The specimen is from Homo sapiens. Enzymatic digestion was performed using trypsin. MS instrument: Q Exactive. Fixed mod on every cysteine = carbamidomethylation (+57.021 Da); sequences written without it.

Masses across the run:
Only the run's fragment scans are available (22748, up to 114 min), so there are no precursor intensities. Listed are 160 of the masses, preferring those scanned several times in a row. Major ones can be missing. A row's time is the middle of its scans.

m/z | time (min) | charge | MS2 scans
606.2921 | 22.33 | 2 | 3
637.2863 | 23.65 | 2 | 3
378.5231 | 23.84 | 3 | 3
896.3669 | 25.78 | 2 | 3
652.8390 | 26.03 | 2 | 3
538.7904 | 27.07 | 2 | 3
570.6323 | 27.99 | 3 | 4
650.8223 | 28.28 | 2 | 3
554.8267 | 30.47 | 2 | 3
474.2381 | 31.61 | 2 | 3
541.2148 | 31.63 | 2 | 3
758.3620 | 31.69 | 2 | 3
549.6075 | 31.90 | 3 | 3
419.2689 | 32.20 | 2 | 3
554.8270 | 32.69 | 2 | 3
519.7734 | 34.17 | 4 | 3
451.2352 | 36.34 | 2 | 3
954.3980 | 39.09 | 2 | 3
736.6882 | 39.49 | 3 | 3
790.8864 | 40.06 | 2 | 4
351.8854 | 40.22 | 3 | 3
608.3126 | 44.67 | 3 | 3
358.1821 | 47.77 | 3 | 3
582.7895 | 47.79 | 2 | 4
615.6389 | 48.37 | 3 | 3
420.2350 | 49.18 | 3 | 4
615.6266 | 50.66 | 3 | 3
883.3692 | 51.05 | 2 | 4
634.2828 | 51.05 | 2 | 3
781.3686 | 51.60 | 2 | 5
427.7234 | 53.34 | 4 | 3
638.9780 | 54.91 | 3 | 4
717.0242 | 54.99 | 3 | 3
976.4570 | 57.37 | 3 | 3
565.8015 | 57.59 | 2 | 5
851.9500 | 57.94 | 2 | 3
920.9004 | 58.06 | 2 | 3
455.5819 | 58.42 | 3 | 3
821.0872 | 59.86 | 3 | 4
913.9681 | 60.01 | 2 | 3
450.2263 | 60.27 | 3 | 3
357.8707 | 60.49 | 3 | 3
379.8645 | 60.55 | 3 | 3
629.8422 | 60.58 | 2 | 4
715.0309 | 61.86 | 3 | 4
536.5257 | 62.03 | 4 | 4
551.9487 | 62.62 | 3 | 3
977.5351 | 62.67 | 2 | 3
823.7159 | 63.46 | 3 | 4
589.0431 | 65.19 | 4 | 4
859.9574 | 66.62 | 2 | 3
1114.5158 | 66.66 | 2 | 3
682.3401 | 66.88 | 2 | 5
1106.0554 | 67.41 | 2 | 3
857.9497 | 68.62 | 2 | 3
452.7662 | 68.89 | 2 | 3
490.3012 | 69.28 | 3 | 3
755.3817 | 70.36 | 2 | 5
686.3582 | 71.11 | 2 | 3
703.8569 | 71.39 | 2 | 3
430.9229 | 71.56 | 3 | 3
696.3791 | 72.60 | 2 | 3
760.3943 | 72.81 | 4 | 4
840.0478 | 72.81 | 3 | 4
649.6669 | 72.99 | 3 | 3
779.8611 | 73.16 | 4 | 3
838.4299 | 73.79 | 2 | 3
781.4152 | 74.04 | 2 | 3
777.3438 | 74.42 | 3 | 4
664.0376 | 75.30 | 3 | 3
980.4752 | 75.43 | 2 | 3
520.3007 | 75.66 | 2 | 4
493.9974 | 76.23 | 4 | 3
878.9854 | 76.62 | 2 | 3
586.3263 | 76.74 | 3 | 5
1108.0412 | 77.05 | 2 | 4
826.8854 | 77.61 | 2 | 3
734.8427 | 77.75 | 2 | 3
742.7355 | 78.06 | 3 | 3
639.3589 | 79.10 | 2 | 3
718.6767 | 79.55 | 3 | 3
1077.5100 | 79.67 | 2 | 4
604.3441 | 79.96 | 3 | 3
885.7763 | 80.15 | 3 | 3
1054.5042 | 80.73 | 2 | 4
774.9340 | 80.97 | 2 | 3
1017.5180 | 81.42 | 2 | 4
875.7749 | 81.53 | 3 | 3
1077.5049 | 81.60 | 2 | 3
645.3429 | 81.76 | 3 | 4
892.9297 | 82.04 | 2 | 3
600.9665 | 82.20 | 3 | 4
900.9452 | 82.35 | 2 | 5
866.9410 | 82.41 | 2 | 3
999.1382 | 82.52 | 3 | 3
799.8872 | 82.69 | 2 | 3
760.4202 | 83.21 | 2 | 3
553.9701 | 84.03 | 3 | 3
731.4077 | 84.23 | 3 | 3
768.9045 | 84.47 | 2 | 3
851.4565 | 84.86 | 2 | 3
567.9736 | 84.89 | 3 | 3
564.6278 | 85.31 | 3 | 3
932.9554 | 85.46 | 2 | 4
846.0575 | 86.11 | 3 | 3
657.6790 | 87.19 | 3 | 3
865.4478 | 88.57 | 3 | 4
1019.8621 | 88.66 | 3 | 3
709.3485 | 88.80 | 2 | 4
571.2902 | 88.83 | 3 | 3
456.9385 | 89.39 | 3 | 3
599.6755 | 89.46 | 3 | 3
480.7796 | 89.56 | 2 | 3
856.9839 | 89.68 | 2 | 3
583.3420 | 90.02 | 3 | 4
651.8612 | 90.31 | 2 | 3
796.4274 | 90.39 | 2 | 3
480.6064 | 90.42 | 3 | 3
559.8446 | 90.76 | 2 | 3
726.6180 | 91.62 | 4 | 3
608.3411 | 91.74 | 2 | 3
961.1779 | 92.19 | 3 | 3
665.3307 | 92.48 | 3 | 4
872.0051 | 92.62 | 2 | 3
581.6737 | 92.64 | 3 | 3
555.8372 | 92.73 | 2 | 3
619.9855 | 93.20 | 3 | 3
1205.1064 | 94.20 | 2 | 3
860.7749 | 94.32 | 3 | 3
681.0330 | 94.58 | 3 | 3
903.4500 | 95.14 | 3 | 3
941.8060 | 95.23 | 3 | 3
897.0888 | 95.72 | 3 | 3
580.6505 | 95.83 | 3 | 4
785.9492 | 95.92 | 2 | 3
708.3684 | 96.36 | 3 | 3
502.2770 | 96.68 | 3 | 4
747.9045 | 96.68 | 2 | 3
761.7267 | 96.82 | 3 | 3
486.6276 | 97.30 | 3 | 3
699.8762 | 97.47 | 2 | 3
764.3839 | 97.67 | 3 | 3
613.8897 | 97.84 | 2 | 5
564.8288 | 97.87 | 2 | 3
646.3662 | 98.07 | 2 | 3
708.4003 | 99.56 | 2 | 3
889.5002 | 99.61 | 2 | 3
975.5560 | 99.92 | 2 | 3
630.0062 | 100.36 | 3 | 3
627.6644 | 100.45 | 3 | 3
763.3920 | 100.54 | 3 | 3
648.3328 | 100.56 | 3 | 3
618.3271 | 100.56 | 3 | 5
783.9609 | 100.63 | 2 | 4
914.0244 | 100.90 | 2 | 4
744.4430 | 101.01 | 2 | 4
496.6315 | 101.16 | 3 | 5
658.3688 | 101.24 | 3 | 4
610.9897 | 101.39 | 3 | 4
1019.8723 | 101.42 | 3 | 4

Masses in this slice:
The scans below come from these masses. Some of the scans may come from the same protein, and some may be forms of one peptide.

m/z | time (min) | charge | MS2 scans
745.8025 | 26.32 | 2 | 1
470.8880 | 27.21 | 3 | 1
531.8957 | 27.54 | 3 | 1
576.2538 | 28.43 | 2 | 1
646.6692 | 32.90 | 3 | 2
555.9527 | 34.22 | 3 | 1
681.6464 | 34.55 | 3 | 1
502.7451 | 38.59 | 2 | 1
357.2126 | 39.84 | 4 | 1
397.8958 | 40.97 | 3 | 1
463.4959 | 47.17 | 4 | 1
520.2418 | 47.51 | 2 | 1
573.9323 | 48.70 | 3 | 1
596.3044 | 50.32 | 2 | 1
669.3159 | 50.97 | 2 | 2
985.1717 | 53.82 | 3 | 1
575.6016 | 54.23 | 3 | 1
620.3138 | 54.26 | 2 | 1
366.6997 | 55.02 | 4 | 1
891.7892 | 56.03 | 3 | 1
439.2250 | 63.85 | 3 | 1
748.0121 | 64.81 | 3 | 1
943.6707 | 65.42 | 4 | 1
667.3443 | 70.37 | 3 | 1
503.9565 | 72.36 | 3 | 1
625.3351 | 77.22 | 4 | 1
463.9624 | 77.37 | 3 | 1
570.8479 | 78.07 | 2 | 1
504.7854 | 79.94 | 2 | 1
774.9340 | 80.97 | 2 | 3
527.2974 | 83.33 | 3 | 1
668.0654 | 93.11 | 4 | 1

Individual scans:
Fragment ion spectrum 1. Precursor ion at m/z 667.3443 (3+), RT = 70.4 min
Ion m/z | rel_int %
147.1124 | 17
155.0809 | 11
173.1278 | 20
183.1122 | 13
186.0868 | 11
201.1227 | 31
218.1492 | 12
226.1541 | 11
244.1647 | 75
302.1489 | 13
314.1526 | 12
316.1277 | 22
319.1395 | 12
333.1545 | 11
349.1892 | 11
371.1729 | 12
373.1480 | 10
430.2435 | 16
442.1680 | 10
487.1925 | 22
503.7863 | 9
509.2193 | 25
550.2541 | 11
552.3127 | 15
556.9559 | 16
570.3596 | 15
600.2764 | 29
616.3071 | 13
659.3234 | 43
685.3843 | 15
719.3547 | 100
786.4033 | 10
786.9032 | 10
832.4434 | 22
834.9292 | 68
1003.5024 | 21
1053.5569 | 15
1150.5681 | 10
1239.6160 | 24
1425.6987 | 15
Fragment assignments:
- 147.1124: y1
- 244.1647: y2
- 570.3596: y5
- 685.3843: y6
- 1053.5569: y10
- 1239.6160: y12
- 786.4033: y15++
- 834.9292: y16++
- 556.9559: y16+++
- 201.1227: b2
- 226.1541: y2-H2O
- 183.1122: b2-H2O
- 314.1526: b3-H2O
- 600.2764: b12-NH3++
- 173.1278: a2
- 155.0809: PG internal
- 302.1489: PGF internal
- 430.2435: PGFK internal
- 616.3071: PGFKGE internal
- 786.9032: y15++ isotope
First choice: ISMPGFKGEGPDVDVNLPK, confident

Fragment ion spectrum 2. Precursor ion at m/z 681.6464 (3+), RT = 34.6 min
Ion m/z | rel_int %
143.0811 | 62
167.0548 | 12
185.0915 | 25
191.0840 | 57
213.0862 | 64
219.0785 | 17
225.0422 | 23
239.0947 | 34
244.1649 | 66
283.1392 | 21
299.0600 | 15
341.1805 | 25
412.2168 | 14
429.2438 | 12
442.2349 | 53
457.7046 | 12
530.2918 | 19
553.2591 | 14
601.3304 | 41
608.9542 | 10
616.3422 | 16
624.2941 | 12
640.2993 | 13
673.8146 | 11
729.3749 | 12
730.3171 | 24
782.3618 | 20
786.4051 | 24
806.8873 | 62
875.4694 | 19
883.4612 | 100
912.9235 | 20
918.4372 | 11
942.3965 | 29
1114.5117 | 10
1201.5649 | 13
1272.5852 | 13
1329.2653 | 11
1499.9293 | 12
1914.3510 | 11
Fragment assignments:
- 244.1649: y2
- 429.2438: y4
- 530.2918: y5
- 601.3304: y6
- 729.3749: y7
- 786.4051: y8
- 883.4612: y9
- 442.2349: y9++
- 1114.5117: y11
- 1201.5649: y12
- 1272.5852: y13
- 806.8873: y16++
- 912.9235: y18++
- 608.9542: y18+++
- 219.0785: b2
- 412.2168: y4-NH3
- 191.0840: a2
- 185.0915: PD-CO internal
- 213.0862: PD internal
- 283.1392: PGQ internal
- 341.1805: PDK internal
- 553.2591: PDPDK internal
- 624.2941: PDPDKA internal
First choice: SMPDPDKASACPGQATGQPK, confident

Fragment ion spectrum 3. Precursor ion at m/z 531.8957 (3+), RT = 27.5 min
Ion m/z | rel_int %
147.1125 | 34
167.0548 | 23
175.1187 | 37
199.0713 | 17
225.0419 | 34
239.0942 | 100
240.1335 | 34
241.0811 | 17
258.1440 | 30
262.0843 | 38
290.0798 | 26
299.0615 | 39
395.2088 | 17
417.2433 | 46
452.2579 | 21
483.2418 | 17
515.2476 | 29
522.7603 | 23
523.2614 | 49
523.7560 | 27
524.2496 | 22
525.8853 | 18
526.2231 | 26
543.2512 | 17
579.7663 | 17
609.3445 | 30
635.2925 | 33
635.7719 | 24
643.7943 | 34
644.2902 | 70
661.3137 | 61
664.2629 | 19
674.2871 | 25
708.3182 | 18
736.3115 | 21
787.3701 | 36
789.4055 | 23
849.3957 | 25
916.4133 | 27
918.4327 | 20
Fragment assignments:
- 175.1187: y1
- 417.2433: y3
- 661.3137: y5
- 789.4055: y6
- 395.2088: y6++
- 524.2496: y8++
- 290.0798: b2
- 515.2476: y4-NH3
- 644.2902: y5-NH3
- 579.7663: y9-H2O++
- 643.7943: y10-H2O++
- 708.3182: y11-H2O++
- 262.0843: a2
- 525.8853: parent-H2O+++
- 526.2231: parent-NH3+++
First choice: CEQEEEKEDLER, confident

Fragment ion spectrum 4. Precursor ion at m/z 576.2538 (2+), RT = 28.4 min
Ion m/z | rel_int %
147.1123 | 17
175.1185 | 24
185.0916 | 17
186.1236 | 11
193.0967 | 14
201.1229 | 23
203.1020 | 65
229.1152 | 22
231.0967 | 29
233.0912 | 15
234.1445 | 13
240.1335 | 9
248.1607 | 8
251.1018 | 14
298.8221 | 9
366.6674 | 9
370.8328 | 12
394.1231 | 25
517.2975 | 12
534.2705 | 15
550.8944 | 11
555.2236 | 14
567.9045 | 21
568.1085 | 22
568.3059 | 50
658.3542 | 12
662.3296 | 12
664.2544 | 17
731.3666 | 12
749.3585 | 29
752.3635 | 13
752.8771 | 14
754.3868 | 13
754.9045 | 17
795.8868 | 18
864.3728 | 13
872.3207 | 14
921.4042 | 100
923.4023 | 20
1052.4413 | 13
Fragment assignments:
- 175.1185: y1
- 534.2705: y4
- 662.3296: y5
- 749.3585: y6
- 864.3728: y7
- 921.4042: y8
- 231.0967: b2
- 366.6674: y6-NH3++
- 203.1020: a2
First choice: TEGDSQEMVR, confident

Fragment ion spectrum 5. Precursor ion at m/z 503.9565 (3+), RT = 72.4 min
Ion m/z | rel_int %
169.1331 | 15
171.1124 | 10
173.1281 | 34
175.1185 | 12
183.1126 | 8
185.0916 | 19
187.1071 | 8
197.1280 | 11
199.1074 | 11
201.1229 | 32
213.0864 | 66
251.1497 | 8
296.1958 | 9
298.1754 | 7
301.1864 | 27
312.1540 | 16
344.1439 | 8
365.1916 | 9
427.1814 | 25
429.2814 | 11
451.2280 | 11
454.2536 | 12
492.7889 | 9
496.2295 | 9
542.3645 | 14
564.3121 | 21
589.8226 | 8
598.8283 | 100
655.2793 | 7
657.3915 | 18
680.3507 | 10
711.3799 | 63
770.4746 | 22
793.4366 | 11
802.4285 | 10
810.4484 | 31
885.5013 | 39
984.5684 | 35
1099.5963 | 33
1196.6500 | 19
Fragment assignments:
- 301.1864: y3
- 429.2814: y4
- 542.3645: y5
- 657.3915: y6
- 770.4746: y7
- 885.5013: y8
- 984.5684: y9
- 492.7889: y9++
- 1099.5963: y10
- 1196.6500: y11
- 598.8283: y11++
- 201.1229: b2
- 589.8226: y11-H2O++
- 183.1126: b2-H2O
- 296.1958: b3-H2O
- 173.1281: a2
- 185.0916: PD-CO internal
- 213.0864: PD internal
- 312.1540: PDV internal
- 344.1439: DLD internal
- 427.1814: PDVD internal
First choice: ISIPDVDLDLKGPK, confident
Apparently also in the isolation window: TPVFIFER [z=2] - y1 175.1185, b2 199.1074, b3 298.1754, y3 451.2280, y4 564.3121, y5 711.3799, y6 810.4484

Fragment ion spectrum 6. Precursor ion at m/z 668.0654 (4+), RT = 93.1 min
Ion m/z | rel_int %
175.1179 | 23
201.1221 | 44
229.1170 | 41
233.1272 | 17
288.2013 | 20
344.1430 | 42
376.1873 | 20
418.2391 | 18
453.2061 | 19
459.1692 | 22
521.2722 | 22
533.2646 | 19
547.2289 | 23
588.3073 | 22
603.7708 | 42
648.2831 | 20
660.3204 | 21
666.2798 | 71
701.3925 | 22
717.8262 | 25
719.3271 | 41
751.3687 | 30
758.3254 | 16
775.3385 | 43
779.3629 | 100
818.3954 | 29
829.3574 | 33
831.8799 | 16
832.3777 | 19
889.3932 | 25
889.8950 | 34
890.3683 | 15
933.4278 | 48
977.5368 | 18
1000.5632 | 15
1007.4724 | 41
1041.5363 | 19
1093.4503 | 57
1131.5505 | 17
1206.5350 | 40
Fragment assignments:
- 175.1179: y1
- 418.2391: y3
- 533.2646: y4
- 719.3271: y6
- 818.3954: y7
- 933.4278: y8
- 1093.4503: y9
- 547.2289: y9++
- 1206.5350: y10
- 603.7708: y10++
- 717.8262: y12++
- 775.3385: y13++
- 831.8799: y14++
- 889.3932: y15++
- 666.2798: b7
- 779.3629: b8
- 1007.4724: b10
- 832.3777: b23+++
- 751.3687: a8
- 201.1221: LD-CO internal
- 229.1170: LD internal
- 344.1430: DLD internal
- 459.1692: DLDD internal
- 889.8950: y15++ isotope
First choice: LEHGDGGILDLDDILCDVADDKDR, confident

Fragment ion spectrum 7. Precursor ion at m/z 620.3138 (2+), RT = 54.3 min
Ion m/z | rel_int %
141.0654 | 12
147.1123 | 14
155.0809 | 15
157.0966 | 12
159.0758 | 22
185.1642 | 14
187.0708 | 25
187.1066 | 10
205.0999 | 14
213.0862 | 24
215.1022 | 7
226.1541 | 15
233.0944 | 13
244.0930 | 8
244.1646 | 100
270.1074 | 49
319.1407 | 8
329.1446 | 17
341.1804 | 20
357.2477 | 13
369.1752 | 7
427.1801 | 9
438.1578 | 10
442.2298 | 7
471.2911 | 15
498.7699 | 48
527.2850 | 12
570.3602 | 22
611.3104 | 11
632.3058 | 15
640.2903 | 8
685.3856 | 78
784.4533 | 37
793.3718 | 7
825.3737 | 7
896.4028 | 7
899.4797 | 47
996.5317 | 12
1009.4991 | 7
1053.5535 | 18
Compared with scan 1, this peptide measures about 760.40 Da lighter. Shared peaks include scan 1's y1, y2, y5, y6 and y10.
Fragment assignments:
- 147.1123: y1
- 244.1646: y2
- 357.2477: y3
- 471.2911: y4
- 570.3602: y5
- 685.3856: y6
- 784.4533: y7
- 899.4797: y8
- 996.5317: y9
- 498.7699: y9++
- 1053.5535: y10
- 527.2850: y10++
- 187.0708: b2
- 244.0930: b3
- 226.1541: y2-H2O
- 438.1578: b5-H2O
- 159.0758: a2
- 611.3104: parent-H2O++
- 155.0809: GP internal
- 187.1066: DV-CO internal
- 213.0862: PD internal
- 215.1022: DV internal
- 270.1074: GPD internal
- 329.1446: DVN internal
- 369.1752: GPDV internal
- 427.1801: PDVD internal
- 442.2298: DVNL internal
- 640.2903: PDVDVN internal
First choice: GEGPDVDVNLPK, confident

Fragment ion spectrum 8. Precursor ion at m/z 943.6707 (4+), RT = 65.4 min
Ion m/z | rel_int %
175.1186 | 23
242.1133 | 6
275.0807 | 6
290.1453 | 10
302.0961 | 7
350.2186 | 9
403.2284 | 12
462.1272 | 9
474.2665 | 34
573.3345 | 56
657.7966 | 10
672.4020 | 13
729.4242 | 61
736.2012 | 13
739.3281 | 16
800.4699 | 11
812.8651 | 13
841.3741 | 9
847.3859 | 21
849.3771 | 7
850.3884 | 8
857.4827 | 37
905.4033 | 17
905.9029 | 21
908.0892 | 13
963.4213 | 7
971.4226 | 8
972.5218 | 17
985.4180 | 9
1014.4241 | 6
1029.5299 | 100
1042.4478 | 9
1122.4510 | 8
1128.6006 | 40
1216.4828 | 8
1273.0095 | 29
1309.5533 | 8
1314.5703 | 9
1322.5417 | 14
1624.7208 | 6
Fragment assignments:
- 175.1186: y1
- 290.1453: y2
- 403.2284: y3
- 474.2665: y4
- 573.3345: y5
- 672.4020: y6
- 729.4242: y7
- 857.4827: y9
- 1029.5299: y11
- 1128.6006: y12
- 350.2186: b3
- 847.3859: b7
- 657.7966: b12++
- 739.3281: b13++
- 1624.7208: b14
- 812.8651: b14++
- 841.3741: b15++
- 905.4033: b16++
- 985.4180: b17++
- 1042.4478: b19++
- 1122.4510: b20++
- 1273.0095: b23++
- 1322.5417: b24++
- 242.1133: PSG internal
- 275.0807: CGG internal
- 302.0961: GED internal
- 462.1272: CGED internal
- 905.9029: b16++ isotope
First choice: LVHDMNHPPSGEYFGQCGGCGEDVVGDGAGVVALDR, confident

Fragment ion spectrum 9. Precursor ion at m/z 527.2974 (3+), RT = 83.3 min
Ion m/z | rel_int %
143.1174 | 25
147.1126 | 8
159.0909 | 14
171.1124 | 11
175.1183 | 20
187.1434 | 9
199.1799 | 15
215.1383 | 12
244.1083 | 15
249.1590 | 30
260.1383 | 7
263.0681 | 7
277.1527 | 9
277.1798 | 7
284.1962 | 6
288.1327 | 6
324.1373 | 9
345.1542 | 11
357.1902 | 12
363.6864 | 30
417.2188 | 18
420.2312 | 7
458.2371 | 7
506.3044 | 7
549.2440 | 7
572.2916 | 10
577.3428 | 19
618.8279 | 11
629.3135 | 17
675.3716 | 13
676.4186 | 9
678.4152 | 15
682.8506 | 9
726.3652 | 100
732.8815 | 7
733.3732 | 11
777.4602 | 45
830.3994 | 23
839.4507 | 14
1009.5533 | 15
Fragment assignments:
- 175.1183: y1
- 572.2916: y4
- 629.3135: y5
- 726.3652: y6
- 363.6864: y6++
- 839.4507: y7
- 420.2312: y7++
- 1009.5533: y9
- 171.1124: b2
- 284.1962: b3
- 143.1174: a2
- 187.1434: IT-CO internal
- 215.1383: IT internal
- 244.1083: WG internal
- 260.1383: TW-CO internal
- 288.1327: TW internal
- 345.1542: TWG internal
- 357.1902: WGL internal
- 458.2371: ITWG internal
- 159.0909: imm W
First choice: GIITWGLLPGPYHR, confident

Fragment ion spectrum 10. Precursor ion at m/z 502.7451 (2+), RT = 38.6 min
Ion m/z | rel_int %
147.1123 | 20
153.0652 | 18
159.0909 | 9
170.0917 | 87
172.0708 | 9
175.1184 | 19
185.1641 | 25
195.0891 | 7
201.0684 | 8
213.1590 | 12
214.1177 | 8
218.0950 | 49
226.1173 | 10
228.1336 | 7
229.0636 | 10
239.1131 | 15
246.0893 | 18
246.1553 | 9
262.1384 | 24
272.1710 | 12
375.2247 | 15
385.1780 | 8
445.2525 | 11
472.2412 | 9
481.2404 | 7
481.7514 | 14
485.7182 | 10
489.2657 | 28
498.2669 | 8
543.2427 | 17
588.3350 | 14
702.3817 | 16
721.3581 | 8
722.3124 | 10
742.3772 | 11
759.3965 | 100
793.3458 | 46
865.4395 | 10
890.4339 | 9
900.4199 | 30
Fragment assignments:
- 147.1123: y1
- 262.1384: y2
- 375.2247: y3
- 489.2657: y4
- 588.3350: y5
- 702.3817: y6
- 759.3965: y7
- 890.4339: y8
- 246.0893: b2
- 472.2412: y4-NH3
- 742.3772: y7-NH3
- 229.0636: b2-NH3
- 218.0950: a2
- 172.0708: GN internal
- 214.1177: NV internal
- 228.1336: NL internal
First choice: NMGNVNLDK, confident

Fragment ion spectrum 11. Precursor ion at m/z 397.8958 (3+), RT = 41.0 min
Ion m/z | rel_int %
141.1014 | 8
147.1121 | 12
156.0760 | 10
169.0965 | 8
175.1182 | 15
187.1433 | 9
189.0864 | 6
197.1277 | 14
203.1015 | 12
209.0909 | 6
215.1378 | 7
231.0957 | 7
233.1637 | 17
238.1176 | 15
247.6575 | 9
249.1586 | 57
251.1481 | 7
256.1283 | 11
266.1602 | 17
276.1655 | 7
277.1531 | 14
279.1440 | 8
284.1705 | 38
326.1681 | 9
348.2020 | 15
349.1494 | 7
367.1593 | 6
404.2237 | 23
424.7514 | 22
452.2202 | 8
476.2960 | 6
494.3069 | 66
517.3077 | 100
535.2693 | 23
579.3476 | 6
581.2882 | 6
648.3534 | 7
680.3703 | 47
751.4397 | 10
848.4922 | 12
Fragment assignments:
- 147.1121: y1
- 284.1705: y2
- 494.3069: y4
- 247.6575: y4++
- 751.4397: y7
- 848.4922: y8
- 424.7514: y8++
- 215.1378: b2
- 266.1602: y2-H2O
- 476.2960: y4-H2O
- 197.1277: b2-H2O
- 326.1681: b3-H2O
- 581.2882: b6-H2O
- 187.1433: a2
- 238.1176: PAS-H2O internal
- 256.1283: PAS internal
- 348.2020: PIH internal
First choice: LTEPASVPIHK, confident

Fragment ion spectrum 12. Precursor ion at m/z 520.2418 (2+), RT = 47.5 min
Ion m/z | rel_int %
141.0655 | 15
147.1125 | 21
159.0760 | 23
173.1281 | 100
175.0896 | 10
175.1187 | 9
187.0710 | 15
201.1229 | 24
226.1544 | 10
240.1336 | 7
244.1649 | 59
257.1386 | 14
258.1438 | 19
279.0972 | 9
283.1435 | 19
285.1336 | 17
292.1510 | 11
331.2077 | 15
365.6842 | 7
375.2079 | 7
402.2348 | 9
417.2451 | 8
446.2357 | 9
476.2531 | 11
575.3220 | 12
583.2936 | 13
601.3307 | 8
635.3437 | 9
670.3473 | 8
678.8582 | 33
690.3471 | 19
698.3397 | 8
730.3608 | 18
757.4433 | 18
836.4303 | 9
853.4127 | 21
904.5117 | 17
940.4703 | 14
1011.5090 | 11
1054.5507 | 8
Fragment assignments:
- 147.1125: y1
- 244.1649: y2
- 375.2079: y3
- 476.2531: y4
- 575.3220: y5
- 690.3471: y6
- 853.4127: y7
- 187.0710: b2
- 226.1544: y2-H2O
- 159.0760: a2
First choice: GEYDVTMPK, confident

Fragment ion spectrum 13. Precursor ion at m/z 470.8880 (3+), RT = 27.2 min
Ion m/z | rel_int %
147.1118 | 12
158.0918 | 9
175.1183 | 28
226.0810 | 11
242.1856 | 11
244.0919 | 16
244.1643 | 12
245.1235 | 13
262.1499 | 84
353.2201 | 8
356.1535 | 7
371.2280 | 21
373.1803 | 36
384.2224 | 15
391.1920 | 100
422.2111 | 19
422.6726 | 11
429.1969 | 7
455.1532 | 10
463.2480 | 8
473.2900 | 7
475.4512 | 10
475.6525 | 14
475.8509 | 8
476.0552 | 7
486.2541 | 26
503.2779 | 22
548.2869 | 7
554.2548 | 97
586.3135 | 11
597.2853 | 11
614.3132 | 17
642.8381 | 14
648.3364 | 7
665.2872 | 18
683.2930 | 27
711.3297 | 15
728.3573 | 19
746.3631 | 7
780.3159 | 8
Fragment assignments:
- 175.1183: y1
- 262.1499: y2
- 391.1920: y3
- 554.2548: y4
- 683.2930: y5
- 242.1856: b2
- 371.2280: b3
- 486.2541: b4
- 614.3132: b5
- 728.3573: b6
- 158.0918: y1-NH3
- 245.1235: y2-NH3
- 373.1803: y3-H2O
- 665.2872: y5-H2O
- 780.3159: y6-NH3
- 353.2201: b3-H2O
- 597.2853: b5-NH3
- 711.3297: b6-NH3
- 586.3135: a5
- 244.0919: DQ internal
First choice: KLEDQNEYESR, confident

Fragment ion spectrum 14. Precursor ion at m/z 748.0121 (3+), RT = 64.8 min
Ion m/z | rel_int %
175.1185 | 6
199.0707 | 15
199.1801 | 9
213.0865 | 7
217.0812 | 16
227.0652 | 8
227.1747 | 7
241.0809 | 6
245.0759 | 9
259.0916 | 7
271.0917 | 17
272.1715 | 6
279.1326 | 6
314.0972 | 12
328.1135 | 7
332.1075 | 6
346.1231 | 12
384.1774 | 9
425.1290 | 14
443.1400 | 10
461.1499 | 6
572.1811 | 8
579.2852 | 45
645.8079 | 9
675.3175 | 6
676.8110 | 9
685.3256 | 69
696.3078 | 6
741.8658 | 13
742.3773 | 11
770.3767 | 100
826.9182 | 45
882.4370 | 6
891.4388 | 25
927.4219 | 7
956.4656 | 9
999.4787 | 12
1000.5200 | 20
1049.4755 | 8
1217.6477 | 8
Fragment assignments:
- 175.1185: y1
- 272.1715: y2
- 579.2852: y9++
- 685.3256: y11++
- 741.8658: y12++
- 770.3767: y13++
- 826.9182: y14++
- 891.4388: y15++
- 999.4787: y17++
- 245.0759: b2
- 332.1075: b3
- 461.1499: b4
- 927.4219: y7-NH3
- 676.8110: y11-NH3++
- 882.4370: y15-H2O++
- 227.0652: b2-H2O
- 314.0972: b3-H2O
- 443.1400: b4-H2O
- 572.1811: b5-H2O
- 217.0812: a2
- 213.0865: PD internal
- 241.0809: EE-H2O internal
- 259.0916: EE internal
- 328.1135: SEE-H2O internal
- 346.1231: SEE internal
First choice: EDSEELGLPDVNPMCQRPR, confident

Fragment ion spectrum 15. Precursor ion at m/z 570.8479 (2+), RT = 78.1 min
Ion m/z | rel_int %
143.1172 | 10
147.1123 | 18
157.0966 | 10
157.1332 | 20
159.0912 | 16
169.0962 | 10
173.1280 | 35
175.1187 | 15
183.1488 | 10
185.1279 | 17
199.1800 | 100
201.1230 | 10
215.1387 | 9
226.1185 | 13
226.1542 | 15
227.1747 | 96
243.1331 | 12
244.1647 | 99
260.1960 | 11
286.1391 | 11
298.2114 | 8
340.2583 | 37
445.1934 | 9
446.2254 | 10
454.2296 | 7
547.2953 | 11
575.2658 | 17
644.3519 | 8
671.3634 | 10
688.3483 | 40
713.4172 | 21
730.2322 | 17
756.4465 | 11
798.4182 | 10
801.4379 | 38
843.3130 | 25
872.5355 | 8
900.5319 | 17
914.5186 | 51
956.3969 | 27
Fragment assignments:
- 147.1123: y1
- 244.1647: y2
- 446.2254: y4
- 575.2658: y5
- 688.3483: y6
- 801.4379: y7
- 914.5186: y8
- 227.1747: b2
- 340.2583: b3
- 226.1542: y2-H2O
- 199.1800: a2
- 215.1387: LE-CO internal
- 243.1331: LE internal
- 445.1934: LESD internal
First choice: LLLLLESDPK, confident

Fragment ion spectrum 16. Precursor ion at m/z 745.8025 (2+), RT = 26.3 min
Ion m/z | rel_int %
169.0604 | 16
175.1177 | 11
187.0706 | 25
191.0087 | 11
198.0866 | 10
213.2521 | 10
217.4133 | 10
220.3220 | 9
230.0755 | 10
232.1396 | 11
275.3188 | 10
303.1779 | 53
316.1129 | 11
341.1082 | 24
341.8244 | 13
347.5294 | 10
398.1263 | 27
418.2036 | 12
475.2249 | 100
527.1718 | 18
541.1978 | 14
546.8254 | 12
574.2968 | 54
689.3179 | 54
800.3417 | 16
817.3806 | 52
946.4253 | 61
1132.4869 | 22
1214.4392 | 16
Fragment assignments:
- 175.1177: y1
- 232.1396: y2
- 303.1779: y3
- 418.2036: y4
- 475.2249: y5
- 574.2968: y6
- 689.3179: y7
- 817.3806: y8
- 946.4253: y9
- 1132.4869: y11
- 187.0706: b2
- 800.3417: y8-NH3
- 169.0604: b2-H2O
- 341.1082: b4-H2O
- 398.1263: b5-H2O
- 527.1718: b6-H2O
- 230.0755: GGD internal
- 316.1129: GEE internal
First choice: EGGDGEEQDVGDAGR, confident

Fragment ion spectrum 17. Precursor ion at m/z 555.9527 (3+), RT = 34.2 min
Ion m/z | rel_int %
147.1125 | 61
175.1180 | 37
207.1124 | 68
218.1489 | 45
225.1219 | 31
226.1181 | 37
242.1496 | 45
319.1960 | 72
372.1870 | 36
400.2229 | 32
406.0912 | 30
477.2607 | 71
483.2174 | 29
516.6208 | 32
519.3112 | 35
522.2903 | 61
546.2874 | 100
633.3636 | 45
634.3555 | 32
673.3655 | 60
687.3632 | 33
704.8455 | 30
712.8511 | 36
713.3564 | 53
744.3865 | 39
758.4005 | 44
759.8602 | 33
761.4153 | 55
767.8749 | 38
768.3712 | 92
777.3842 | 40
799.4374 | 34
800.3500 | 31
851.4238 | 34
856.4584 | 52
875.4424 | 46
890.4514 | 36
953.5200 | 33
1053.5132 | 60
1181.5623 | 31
Fragment assignments:
- 147.1125: y1
- 218.1489: y2
- 319.1960: y3
- 519.3112: y5
- 633.3636: y6
- 761.4153: y7
- 890.4514: y8
- 1053.5132: y9
- 1181.5623: y10
- 712.8511: y12++
- 242.1496: b2
- 744.3865: y7-NH3
- 767.8749: y13-H2O++
- 768.3712: y13-NH3++
- 225.1219: b2-NH3
- 372.1870: QDK internal
- 713.3564: y12++ isotope
First choice: IQDKQYEQNSLTAK, confident

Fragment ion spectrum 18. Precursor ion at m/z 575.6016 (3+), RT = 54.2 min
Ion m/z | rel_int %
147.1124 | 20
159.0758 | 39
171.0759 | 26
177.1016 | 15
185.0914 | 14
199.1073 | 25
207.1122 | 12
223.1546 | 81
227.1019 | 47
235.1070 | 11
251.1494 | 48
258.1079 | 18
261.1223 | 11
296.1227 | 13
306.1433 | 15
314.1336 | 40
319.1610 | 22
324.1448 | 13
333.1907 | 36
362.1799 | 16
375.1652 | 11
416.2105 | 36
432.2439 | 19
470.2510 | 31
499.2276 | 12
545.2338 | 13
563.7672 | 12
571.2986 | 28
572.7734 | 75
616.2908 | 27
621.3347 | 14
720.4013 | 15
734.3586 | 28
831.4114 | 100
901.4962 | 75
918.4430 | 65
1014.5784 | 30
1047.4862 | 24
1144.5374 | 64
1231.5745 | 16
Fragment assignments:
- 147.1124: y1
- 333.1907: y2
- 470.2510: y3
- 571.2986: y4
- 734.3586: y5
- 831.4114: y6
- 416.2105: y6++
- 918.4430: y7
- 1047.4862: y8
- 1144.5374: y9
- 572.7734: y9++
- 1231.5745: y10
- 616.2908: y10++
- 159.0758: b2
- 306.1433: b3
- 563.7672: y9-H2O++
- 375.1652: b4-H2O
- 185.0914: SP internal
- 199.1073: PE-CO internal
- 207.1122: FS-CO internal
- 227.1019: PE internal
- 235.1070: FS internal
- 261.1223: PY internal
- 296.1227: SPE-H2O internal
- 314.1336: SPE internal
- 324.1448: HW internal
- 499.2276: PYTH internal
First choice: TGFSTSPESPYTHWK, confident

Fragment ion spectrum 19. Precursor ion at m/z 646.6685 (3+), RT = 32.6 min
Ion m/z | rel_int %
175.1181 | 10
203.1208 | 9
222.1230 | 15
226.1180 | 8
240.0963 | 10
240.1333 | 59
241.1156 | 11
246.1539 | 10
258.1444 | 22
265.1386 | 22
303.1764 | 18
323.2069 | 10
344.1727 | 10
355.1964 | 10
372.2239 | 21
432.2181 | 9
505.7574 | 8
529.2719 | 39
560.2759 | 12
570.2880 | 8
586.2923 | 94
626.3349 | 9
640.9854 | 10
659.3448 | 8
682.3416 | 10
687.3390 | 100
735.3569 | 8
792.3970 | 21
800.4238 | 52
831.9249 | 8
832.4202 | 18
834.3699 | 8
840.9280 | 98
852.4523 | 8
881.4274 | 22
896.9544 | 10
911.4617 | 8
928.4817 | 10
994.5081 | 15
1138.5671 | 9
Fragment assignments:
- 175.1181: y1
- 303.1764: y3
- 432.2181: y4
- 529.2719: y5
- 265.1386: y5++
- 586.2923: y6
- 687.3390: y7
- 344.1727: y7++
- 800.4238: y8
- 928.4817: y9
- 792.3970: y15++
- 840.9280: y16++
- 258.1444: b2
- 355.1964: b3
- 505.7574: b9++
- 1138.5671: b10
- 626.3349: b11++
- 911.4617: y9-NH3
- 735.3569: y14-NH3++
- 831.9249: y16-H2O++
- 832.4202: y16-NH3++
- 240.1333: b2-H2O
- 241.1156: b2-NH3
- 640.9854: parent-NH3+++
- 323.2069: PPK internal
- 682.3416: PPKEET internal
First choice: KEPPKEETAQLTGPEAGR, confident

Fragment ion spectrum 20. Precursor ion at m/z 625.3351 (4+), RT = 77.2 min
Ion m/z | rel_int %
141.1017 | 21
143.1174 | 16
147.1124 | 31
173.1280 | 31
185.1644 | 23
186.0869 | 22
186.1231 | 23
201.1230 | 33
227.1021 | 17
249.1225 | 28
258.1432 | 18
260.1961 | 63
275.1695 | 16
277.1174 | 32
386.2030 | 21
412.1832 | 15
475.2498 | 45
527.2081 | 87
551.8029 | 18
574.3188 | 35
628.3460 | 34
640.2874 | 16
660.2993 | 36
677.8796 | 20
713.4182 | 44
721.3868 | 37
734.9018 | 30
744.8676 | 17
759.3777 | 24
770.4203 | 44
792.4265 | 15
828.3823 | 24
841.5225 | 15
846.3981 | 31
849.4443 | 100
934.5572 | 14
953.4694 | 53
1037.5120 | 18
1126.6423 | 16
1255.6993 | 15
Fragment assignments:
- 147.1124: y1
- 260.1961: y2
- 713.4182: y7
- 1126.6423: y11
- 628.3460: y12++
- 677.8796: y13++
- 734.9018: y14++
- 770.4203: y15++
- 660.2993: b6
- 846.3981: b8
- 828.3823: b8-H2O
- 386.2030: SLAN internal
First choice: MKGEVDVSLANVEGDLKGPALDIK, confident

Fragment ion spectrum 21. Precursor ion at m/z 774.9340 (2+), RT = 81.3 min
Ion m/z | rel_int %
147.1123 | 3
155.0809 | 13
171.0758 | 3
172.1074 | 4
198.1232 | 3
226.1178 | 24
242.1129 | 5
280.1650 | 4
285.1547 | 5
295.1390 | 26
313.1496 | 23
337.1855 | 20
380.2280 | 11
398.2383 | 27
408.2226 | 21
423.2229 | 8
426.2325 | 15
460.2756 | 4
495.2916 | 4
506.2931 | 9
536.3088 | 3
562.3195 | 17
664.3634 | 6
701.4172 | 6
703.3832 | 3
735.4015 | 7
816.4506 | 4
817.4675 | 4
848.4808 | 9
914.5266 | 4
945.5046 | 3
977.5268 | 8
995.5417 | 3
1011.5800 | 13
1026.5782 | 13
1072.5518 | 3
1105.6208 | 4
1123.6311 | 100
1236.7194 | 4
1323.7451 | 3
Fragment assignments:
- 147.1123: y1
- 460.2756: y4
- 701.4172: y6
- 816.4506: y7
- 1026.5782: y9
- 1123.6311: y10
- 562.3195: y10++
- 1236.7194: y11
- 1323.7451: y12
- 155.0809: b2
- 226.1178: b3
- 313.1496: b4
- 426.2325: b5
- 1105.6208: y10-H2O
- 295.1390: b4-H2O
- 408.2226: b5-H2O
- 198.1232: a3
- 285.1547: a4
- 398.2383: a5
- 423.2229: PPLD internal
- 536.3088: PPLDL internal
- 664.3634: PPLDLQ internal
First choice: PGASLPPLDLQALEK, probable

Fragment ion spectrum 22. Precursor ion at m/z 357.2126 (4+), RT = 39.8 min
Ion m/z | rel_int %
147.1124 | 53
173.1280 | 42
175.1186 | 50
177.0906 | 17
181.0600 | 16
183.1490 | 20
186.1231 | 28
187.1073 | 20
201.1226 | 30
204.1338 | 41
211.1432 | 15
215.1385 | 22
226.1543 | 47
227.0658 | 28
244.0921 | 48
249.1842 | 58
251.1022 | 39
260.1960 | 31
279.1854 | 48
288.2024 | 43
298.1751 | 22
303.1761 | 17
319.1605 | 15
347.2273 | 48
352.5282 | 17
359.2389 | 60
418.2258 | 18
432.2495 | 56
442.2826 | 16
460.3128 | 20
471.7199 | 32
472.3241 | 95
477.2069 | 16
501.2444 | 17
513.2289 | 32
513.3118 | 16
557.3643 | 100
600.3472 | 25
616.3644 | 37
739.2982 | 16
Fragment assignments:
- 147.1124: y1
- 260.1960: y2
- 347.2273: y3
- 460.3128: y4
- 557.3643: y5
- 279.1854: y5++
- 442.2826: y8++
- 215.1385: a2
- 298.1751: PLS internal
First choice: IEDGKTPKPLSLK, confident

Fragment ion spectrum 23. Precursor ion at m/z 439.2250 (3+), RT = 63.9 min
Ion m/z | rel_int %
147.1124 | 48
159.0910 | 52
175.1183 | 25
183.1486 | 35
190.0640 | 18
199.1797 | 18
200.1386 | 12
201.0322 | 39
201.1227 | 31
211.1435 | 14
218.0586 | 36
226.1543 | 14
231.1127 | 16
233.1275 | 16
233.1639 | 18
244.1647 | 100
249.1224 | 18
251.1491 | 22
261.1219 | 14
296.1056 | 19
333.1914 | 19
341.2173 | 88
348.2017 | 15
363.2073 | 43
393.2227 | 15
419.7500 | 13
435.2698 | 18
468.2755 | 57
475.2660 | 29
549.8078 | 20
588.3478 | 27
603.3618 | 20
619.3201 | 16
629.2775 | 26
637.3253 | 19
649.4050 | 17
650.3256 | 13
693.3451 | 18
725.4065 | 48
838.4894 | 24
Fragment assignments:
- 147.1124: y1
- 333.1914: y2
- 475.2660: y4
- 588.3478: y5
- 725.4065: y6
- 363.2073: y6++
- 838.4894: y7
- 419.7500: y7++
- 468.2755: y8++
- 549.8078: y9++
- 218.0586: b2
- 190.0640: a2
- 348.2017: PLH internal
- 393.2227: HLAA internal
- 435.2698: LHLA internal
- 603.3618: PLHLAA internal
- 159.0910: imm W
First choice: GCYPLHLAAWK, confident

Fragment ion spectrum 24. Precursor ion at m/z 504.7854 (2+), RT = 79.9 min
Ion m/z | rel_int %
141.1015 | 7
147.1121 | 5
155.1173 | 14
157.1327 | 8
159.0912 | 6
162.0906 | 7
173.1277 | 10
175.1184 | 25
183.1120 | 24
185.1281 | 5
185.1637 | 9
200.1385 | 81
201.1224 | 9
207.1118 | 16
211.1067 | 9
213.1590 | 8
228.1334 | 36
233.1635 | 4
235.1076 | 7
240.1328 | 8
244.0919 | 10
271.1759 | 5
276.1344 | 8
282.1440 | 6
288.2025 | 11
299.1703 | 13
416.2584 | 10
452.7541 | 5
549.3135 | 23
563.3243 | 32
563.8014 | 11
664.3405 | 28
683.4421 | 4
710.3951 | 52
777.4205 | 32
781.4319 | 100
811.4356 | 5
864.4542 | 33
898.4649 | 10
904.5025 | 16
Fragment assignments:
- 175.1184: y1
- 288.2025: y2
- 416.2584: y3
- 563.3243: y4
- 710.3951: y5
- 781.4319: y6
- 228.1334: b2
- 299.1703: b3
- 211.1067: b2-NH3
- 282.1440: b3-NH3
- 200.1385: a2
- 271.1759: a3
- 157.1327: LA-CO internal
- 185.1281: LA internal
- 276.1344: FQ internal
First choice: NLAFFQLR, confident

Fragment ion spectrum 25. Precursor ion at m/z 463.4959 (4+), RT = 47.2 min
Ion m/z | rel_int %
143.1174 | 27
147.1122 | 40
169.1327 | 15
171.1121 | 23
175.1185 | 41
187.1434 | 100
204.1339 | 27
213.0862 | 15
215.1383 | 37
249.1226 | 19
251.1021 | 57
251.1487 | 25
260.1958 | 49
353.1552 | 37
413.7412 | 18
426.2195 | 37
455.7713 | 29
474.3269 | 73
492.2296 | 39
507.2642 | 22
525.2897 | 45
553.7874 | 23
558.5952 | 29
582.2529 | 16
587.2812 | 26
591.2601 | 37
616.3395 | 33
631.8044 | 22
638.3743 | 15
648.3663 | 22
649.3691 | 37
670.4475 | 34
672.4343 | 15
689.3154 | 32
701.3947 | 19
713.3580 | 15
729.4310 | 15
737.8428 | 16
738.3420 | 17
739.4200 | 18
Fragment assignments:
- 147.1122: y1
- 260.1958: y2
- 187.1434: y3++
- 474.3269: y4
- 670.4475: y6
- 353.1552: b3
- 591.2601: b11++
- 689.3154: b13++
- 582.2529: b11-H2O++
First choice: TNHPDSASEKNPVTLLK, probable

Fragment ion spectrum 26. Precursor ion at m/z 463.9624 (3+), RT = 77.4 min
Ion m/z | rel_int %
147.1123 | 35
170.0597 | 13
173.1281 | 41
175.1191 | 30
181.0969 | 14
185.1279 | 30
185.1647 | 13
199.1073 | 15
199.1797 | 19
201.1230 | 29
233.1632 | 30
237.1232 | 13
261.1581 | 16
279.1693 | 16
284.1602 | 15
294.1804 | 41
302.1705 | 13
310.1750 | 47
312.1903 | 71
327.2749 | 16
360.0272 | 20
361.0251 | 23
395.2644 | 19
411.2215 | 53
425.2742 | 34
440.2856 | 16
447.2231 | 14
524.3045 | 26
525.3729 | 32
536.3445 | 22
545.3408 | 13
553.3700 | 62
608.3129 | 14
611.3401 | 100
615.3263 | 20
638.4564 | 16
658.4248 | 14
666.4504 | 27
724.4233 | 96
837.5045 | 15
Fragment assignments:
- 147.1123: y1
- 310.1750: y2
- 411.2215: y3
- 524.3045: y4
- 611.3401: y5
- 724.4233: y6
- 837.5045: y7
- 440.2856: b4
- 553.3700: b5
- 666.4504: b6
- 536.3445: b5-NH3
- 425.2742: b8-NH3++
- 525.3729: a5
- 638.4564: a6
- 173.1281: LS-CO internal
- 181.0969: PT-H2O internal
- 199.1073: PT internal
- 201.1230: LS internal
- 284.1602: SIT-H2O internal
- 294.1804: IPT-H2O internal
- 302.1705: SIT internal
- 312.1903: IPT internal
First choice: KIPTIILSITYK, confident

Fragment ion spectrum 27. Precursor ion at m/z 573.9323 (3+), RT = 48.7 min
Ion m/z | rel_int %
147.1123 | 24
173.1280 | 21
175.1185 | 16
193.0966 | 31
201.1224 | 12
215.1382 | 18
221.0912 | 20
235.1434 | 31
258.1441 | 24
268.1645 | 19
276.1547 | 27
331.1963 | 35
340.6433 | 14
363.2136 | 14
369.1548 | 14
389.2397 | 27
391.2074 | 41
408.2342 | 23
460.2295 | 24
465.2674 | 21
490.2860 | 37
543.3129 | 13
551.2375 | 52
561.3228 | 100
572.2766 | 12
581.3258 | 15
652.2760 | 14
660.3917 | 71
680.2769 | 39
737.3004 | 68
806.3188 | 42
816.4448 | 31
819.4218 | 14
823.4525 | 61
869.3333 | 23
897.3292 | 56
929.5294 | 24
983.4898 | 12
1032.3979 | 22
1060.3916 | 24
Fragment assignments:
- 147.1123: y1
- 276.1547: y2
- 389.2397: y3
- 490.2860: y4
- 561.3228: y5
- 660.3917: y6
- 823.4525: y7
- 983.4898: y8
- 391.2074: b3
- 551.2375: b4
- 680.2769: b5
- 340.6433: b5++
- 737.3004: b6
- 369.1548: b6++
- 897.3292: b7
- 1060.3916: b8
- 258.1441: y2-H2O
- 543.3129: y5-H2O
- 363.2136: a3
- 869.3333: a7
- 1032.3979: a8
- 215.1382: TL internal
First choice: RAYCEGCYVATLEK, confident

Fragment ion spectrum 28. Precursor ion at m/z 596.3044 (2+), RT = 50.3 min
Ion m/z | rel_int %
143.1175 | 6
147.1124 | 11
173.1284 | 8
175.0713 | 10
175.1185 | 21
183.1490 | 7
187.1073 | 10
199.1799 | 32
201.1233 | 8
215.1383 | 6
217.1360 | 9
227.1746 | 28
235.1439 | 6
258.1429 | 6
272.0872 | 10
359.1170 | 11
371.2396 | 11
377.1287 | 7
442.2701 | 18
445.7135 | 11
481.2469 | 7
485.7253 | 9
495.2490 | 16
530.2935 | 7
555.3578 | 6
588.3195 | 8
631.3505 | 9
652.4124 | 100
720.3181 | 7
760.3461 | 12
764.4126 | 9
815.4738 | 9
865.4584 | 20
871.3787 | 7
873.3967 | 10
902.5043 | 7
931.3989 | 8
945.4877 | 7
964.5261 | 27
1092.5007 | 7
Fragment assignments:
- 175.1185: y1
- 371.2396: y3
- 442.2701: y4
- 555.3578: y5
- 652.4124: y6
- 815.4738: y7
- 902.5043: y8
- 175.0713: b2
- 377.1287: b4
- 272.0872: b3-H2O
- 359.1170: b4-H2O
First choice: SSDSYPLAPVR, confident

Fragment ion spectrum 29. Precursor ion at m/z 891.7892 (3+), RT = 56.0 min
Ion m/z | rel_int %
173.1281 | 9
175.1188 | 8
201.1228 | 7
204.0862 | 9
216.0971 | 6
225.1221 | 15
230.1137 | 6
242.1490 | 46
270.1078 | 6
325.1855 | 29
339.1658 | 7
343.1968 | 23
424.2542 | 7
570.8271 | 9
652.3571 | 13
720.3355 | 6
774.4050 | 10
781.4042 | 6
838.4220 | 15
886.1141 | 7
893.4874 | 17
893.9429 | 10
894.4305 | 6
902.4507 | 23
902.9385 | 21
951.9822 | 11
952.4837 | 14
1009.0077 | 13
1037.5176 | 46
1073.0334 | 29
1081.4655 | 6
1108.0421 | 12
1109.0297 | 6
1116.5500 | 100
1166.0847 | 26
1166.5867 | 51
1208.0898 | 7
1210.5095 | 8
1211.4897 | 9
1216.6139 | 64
Fragment assignments:
- 175.1188: y1
- 774.4050: y7
- 570.8271: y10++
- 652.3571: y11++
- 781.4042: y13++
- 838.4220: y14++
- 902.4507: y15++
- 951.9822: y16++
- 1009.0077: y17++
- 1037.5176: y18++
- 1073.0334: y19++
- 1116.5500: y20++
- 1166.0847: y21++
- 1216.6139: y22++
- 242.1490: b2
- 343.1968: b3
- 893.9429: y15-NH3++
- 1108.0421: y20-NH3++
- 1208.0898: y22-NH3++
- 225.1221: b2-NH3
- 325.1855: b3-H2O
- 424.2542: b4-H2O
- 886.1141: parent-NH3+++
- 173.1281: TV-CO internal
- 201.1228: TV internal
- 216.0971: SAG internal
- 230.1137: QT internal
- 952.4837: y16++ isotope
- 1166.5867: y21++ isotope
First choice: LQTVSAGNVQNEEYPIRPSTLNSR, confident

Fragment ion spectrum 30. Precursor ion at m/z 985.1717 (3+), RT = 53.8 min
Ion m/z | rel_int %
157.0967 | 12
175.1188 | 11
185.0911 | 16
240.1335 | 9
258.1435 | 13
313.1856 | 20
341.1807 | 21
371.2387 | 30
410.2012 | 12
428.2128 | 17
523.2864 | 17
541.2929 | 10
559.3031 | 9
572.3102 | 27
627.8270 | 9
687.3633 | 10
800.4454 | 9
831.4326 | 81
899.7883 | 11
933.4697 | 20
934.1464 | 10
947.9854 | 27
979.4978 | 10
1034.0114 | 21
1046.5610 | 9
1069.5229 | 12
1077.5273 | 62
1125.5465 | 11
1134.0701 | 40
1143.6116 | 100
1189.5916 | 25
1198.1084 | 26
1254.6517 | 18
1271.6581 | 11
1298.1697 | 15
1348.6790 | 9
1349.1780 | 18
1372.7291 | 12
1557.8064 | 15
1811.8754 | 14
Fragment assignments:
- 175.1188: y1
- 371.2387: y3
- 831.4326: y7
- 1046.5610: y9
- 1143.6116: y10
- 572.3102: y10++
- 1271.6581: y11
- 1372.7291: y12
- 1557.8064: y14
- 947.9854: y17++
- 1034.0114: y19++
- 1077.5273: y20++
- 1134.0701: y21++
- 1198.1084: y22++
- 1254.6517: y23++
- 1298.1697: y24++
- 1348.6790: y25++
- 157.0967: b2
- 258.1435: b3
- 559.3031: b6
- 687.3633: b7
- 800.4454: b8
- 627.8270: y11-NH3++
- 1125.5465: y21-NH3++
- 1189.5916: y22-NH3++
- 240.1335: b3-H2O
- 341.1807: b4-H2O
- 428.2128: b5-H2O
- 541.2929: b6-H2O
- 979.4978: parent-NH3+++
- 185.0911: PS internal
- 313.1856: PSK internal
- 1349.1780: y25++ isotope
First choice: GVTTSLQISGDHSINATQPSKPYAEPVR, confident

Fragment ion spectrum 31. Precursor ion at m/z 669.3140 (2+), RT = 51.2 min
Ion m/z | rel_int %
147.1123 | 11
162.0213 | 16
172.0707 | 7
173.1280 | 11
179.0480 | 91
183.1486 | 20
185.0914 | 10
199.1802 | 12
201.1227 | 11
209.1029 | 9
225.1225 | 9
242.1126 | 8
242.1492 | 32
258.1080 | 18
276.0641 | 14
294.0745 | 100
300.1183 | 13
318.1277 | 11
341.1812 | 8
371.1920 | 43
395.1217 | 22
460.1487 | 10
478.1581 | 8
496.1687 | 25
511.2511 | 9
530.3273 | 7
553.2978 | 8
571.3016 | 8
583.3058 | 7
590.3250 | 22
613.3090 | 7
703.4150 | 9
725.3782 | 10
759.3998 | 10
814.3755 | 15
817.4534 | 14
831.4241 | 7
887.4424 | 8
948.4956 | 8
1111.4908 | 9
Fragment assignments:
- 179.0480: y1
- 294.0745: y2
- 395.1217: y3
- 496.1687: y4
- 242.1492: b2
- 371.1920: b3
- 571.3016: b5
- 276.0641: y2-H2O
- 478.1581: y4-H2O
- 225.1225: b2-NH3
- 553.2978: b5-H2O
- 725.3782: b7-H2O
- 173.1280: LS-CO internal
- 201.1227: LS internal
- 258.1080: QE internal
- 300.1183: TTD-H2O internal
- 318.1277: TTD internal
First choice: IQELSATVTTDC, confident

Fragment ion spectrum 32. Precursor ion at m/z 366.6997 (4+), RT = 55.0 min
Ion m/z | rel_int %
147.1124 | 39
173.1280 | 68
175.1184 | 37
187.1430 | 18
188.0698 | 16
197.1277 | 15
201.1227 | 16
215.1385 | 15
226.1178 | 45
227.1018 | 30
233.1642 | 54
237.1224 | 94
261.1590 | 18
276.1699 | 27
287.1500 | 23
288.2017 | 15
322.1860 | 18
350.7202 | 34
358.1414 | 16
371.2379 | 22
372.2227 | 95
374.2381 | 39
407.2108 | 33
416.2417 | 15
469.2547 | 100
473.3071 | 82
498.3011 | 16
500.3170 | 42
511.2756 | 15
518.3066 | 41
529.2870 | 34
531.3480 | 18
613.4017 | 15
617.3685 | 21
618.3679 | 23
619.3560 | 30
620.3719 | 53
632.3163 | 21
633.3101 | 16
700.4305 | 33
Fragment assignments:
- 147.1124: y1
- 372.2227: y3
- 500.3170: y4
- 613.4017: y5
- 700.4305: y6
- 350.7202: y6++
- 416.2417: y7++
- 529.2870: y9++
- 276.1699: b2
- 407.2108: b3
- 633.3101: b5
- 358.1414: MPE internal
First choice: FKMPEMSIKPQK, confident

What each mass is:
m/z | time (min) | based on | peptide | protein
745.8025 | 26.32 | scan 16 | EGGDGEEQDVGDAGR | LRRC47
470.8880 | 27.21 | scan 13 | KLEDQNEYESR | OSBPL9
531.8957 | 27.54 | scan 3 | CEQEEEKEDLER | RAB3GAP1
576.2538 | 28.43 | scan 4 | TEGDSQEMVR | IKBKB
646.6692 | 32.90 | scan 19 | KEPPKEETAQLTGPEAGR | PRRC2A
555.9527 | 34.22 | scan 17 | IQDKQYEQNSLTAK | ARHGAP29
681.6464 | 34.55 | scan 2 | SMPDPDKASACPGQATGQPK | ARHGAP29
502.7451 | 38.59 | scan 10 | NMGNVNLDK | ARHGAP29
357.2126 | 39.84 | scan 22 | IEDGKTPKPLSLK | ARHGAP29
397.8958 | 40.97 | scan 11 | LTEPASVPIHK | RAB3GAP1
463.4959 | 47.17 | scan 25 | TNHPDSASEKNPVTLLK | SKA2
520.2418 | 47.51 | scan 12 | GEYDVTMPK | AHNAK
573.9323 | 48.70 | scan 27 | RAYCEGCYVATLEK | TRIP6
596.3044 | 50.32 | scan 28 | SSDSYPLAPVR | ARHGAP29
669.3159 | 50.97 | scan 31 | IQELSATVTTDC | TRIP6
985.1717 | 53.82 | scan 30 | GVTTSLQISGDHSINATQPSKPYAEPVR | ARHGAP29
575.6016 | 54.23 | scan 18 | TGFSTSPESPYTHWK | PRMT1
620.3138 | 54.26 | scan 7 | GEGPDVDVNLPK | AHNAK
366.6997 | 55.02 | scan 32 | FKMPEMSIKPQK | AHNAK
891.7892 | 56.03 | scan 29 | LQTVSAGNVQNEEYPIRPSTLNSR | STIL
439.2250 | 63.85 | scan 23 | GCYPLHLAAWK | ANKS1A
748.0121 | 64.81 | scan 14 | EDSEELGLPDVNPMCQRPR | ARHGAP29
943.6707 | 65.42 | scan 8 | LVHDMNHPPSGEYFGQCGGCGEDVVGDGAGVVALDR | TRIP6
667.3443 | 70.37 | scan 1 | ISMPGFKGEGPDVDVNLPK | AHNAK
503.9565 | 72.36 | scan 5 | ISIPDVDLDLKGPK | AHNAK
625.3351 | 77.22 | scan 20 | MKGEVDVSLANVEGDLKGPALDIK | AHNAK
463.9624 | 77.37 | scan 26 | KIPTIILSITYK | ANKS1A
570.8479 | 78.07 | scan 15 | LLLLLESDPK | STIL
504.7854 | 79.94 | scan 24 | NLAFFQLR | IKBKB
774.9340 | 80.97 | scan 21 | PGASLPPLDLQALEK | -
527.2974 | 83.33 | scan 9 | GIITWGLLPGPYHR | MSTO1
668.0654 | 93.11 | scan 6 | LEHGDGGILDLDDILCDVADDKDR | PARD3

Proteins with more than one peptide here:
- Scans 1, 5, 7, 12, 20 and 32: 6 peptides of Neuroblast differentiation-associated protein AHNAK (AHNAK, Q09666). These scans cover residues 834-842, 1439-1450, 2774-2792, 3233-3256 and 4849-4862 of its 5890 residues.
- Scans 2, 10, 14, 17, 22, 28 and 30: 7 peptides of Rho GTPase-activating protein 29 (ARHGAP29, Q52LW3). These scans cover residues 986-998, 1038-1046, 1080-1093, 1106-1133, 1143-1153 and 1205-1243 of its 1261 residues.
- Scans 3 and 11: 2 peptides of Rab3 GTPase-activating protein catalytic subunit (RAB3GAP1, Q15042). These scans cover residues 367-377 and 858-869 of its 981 residues.
- Scans 4 and 24: 2 peptides of Inhibitor of nuclear factor kappa-B kinase subunit beta (IKBKB, O14920). These scans cover residues 420-427 and 583-592 of its 756 residues.
- Scans 8, 27 and 31: 3 peptides of Thyroid receptor-interacting protein 6 (TRIP6, Q15654). These scans cover residues 263-298, 325-338 and 465-476 of its 476 residues.
- Scans 15 and 29: 2 peptides of SCL-interrupting locus protein (STIL, Q15468). These scans cover residues 244-253 and 538-561 of its 1287 residues.
- Scans 23 and 26: 2 peptides of Ankyrin repeat and SAM domain-containing protein 1A (ANKS1A, Q92625). These scans cover residues 113-123 and 977-988 of its 1134 residues.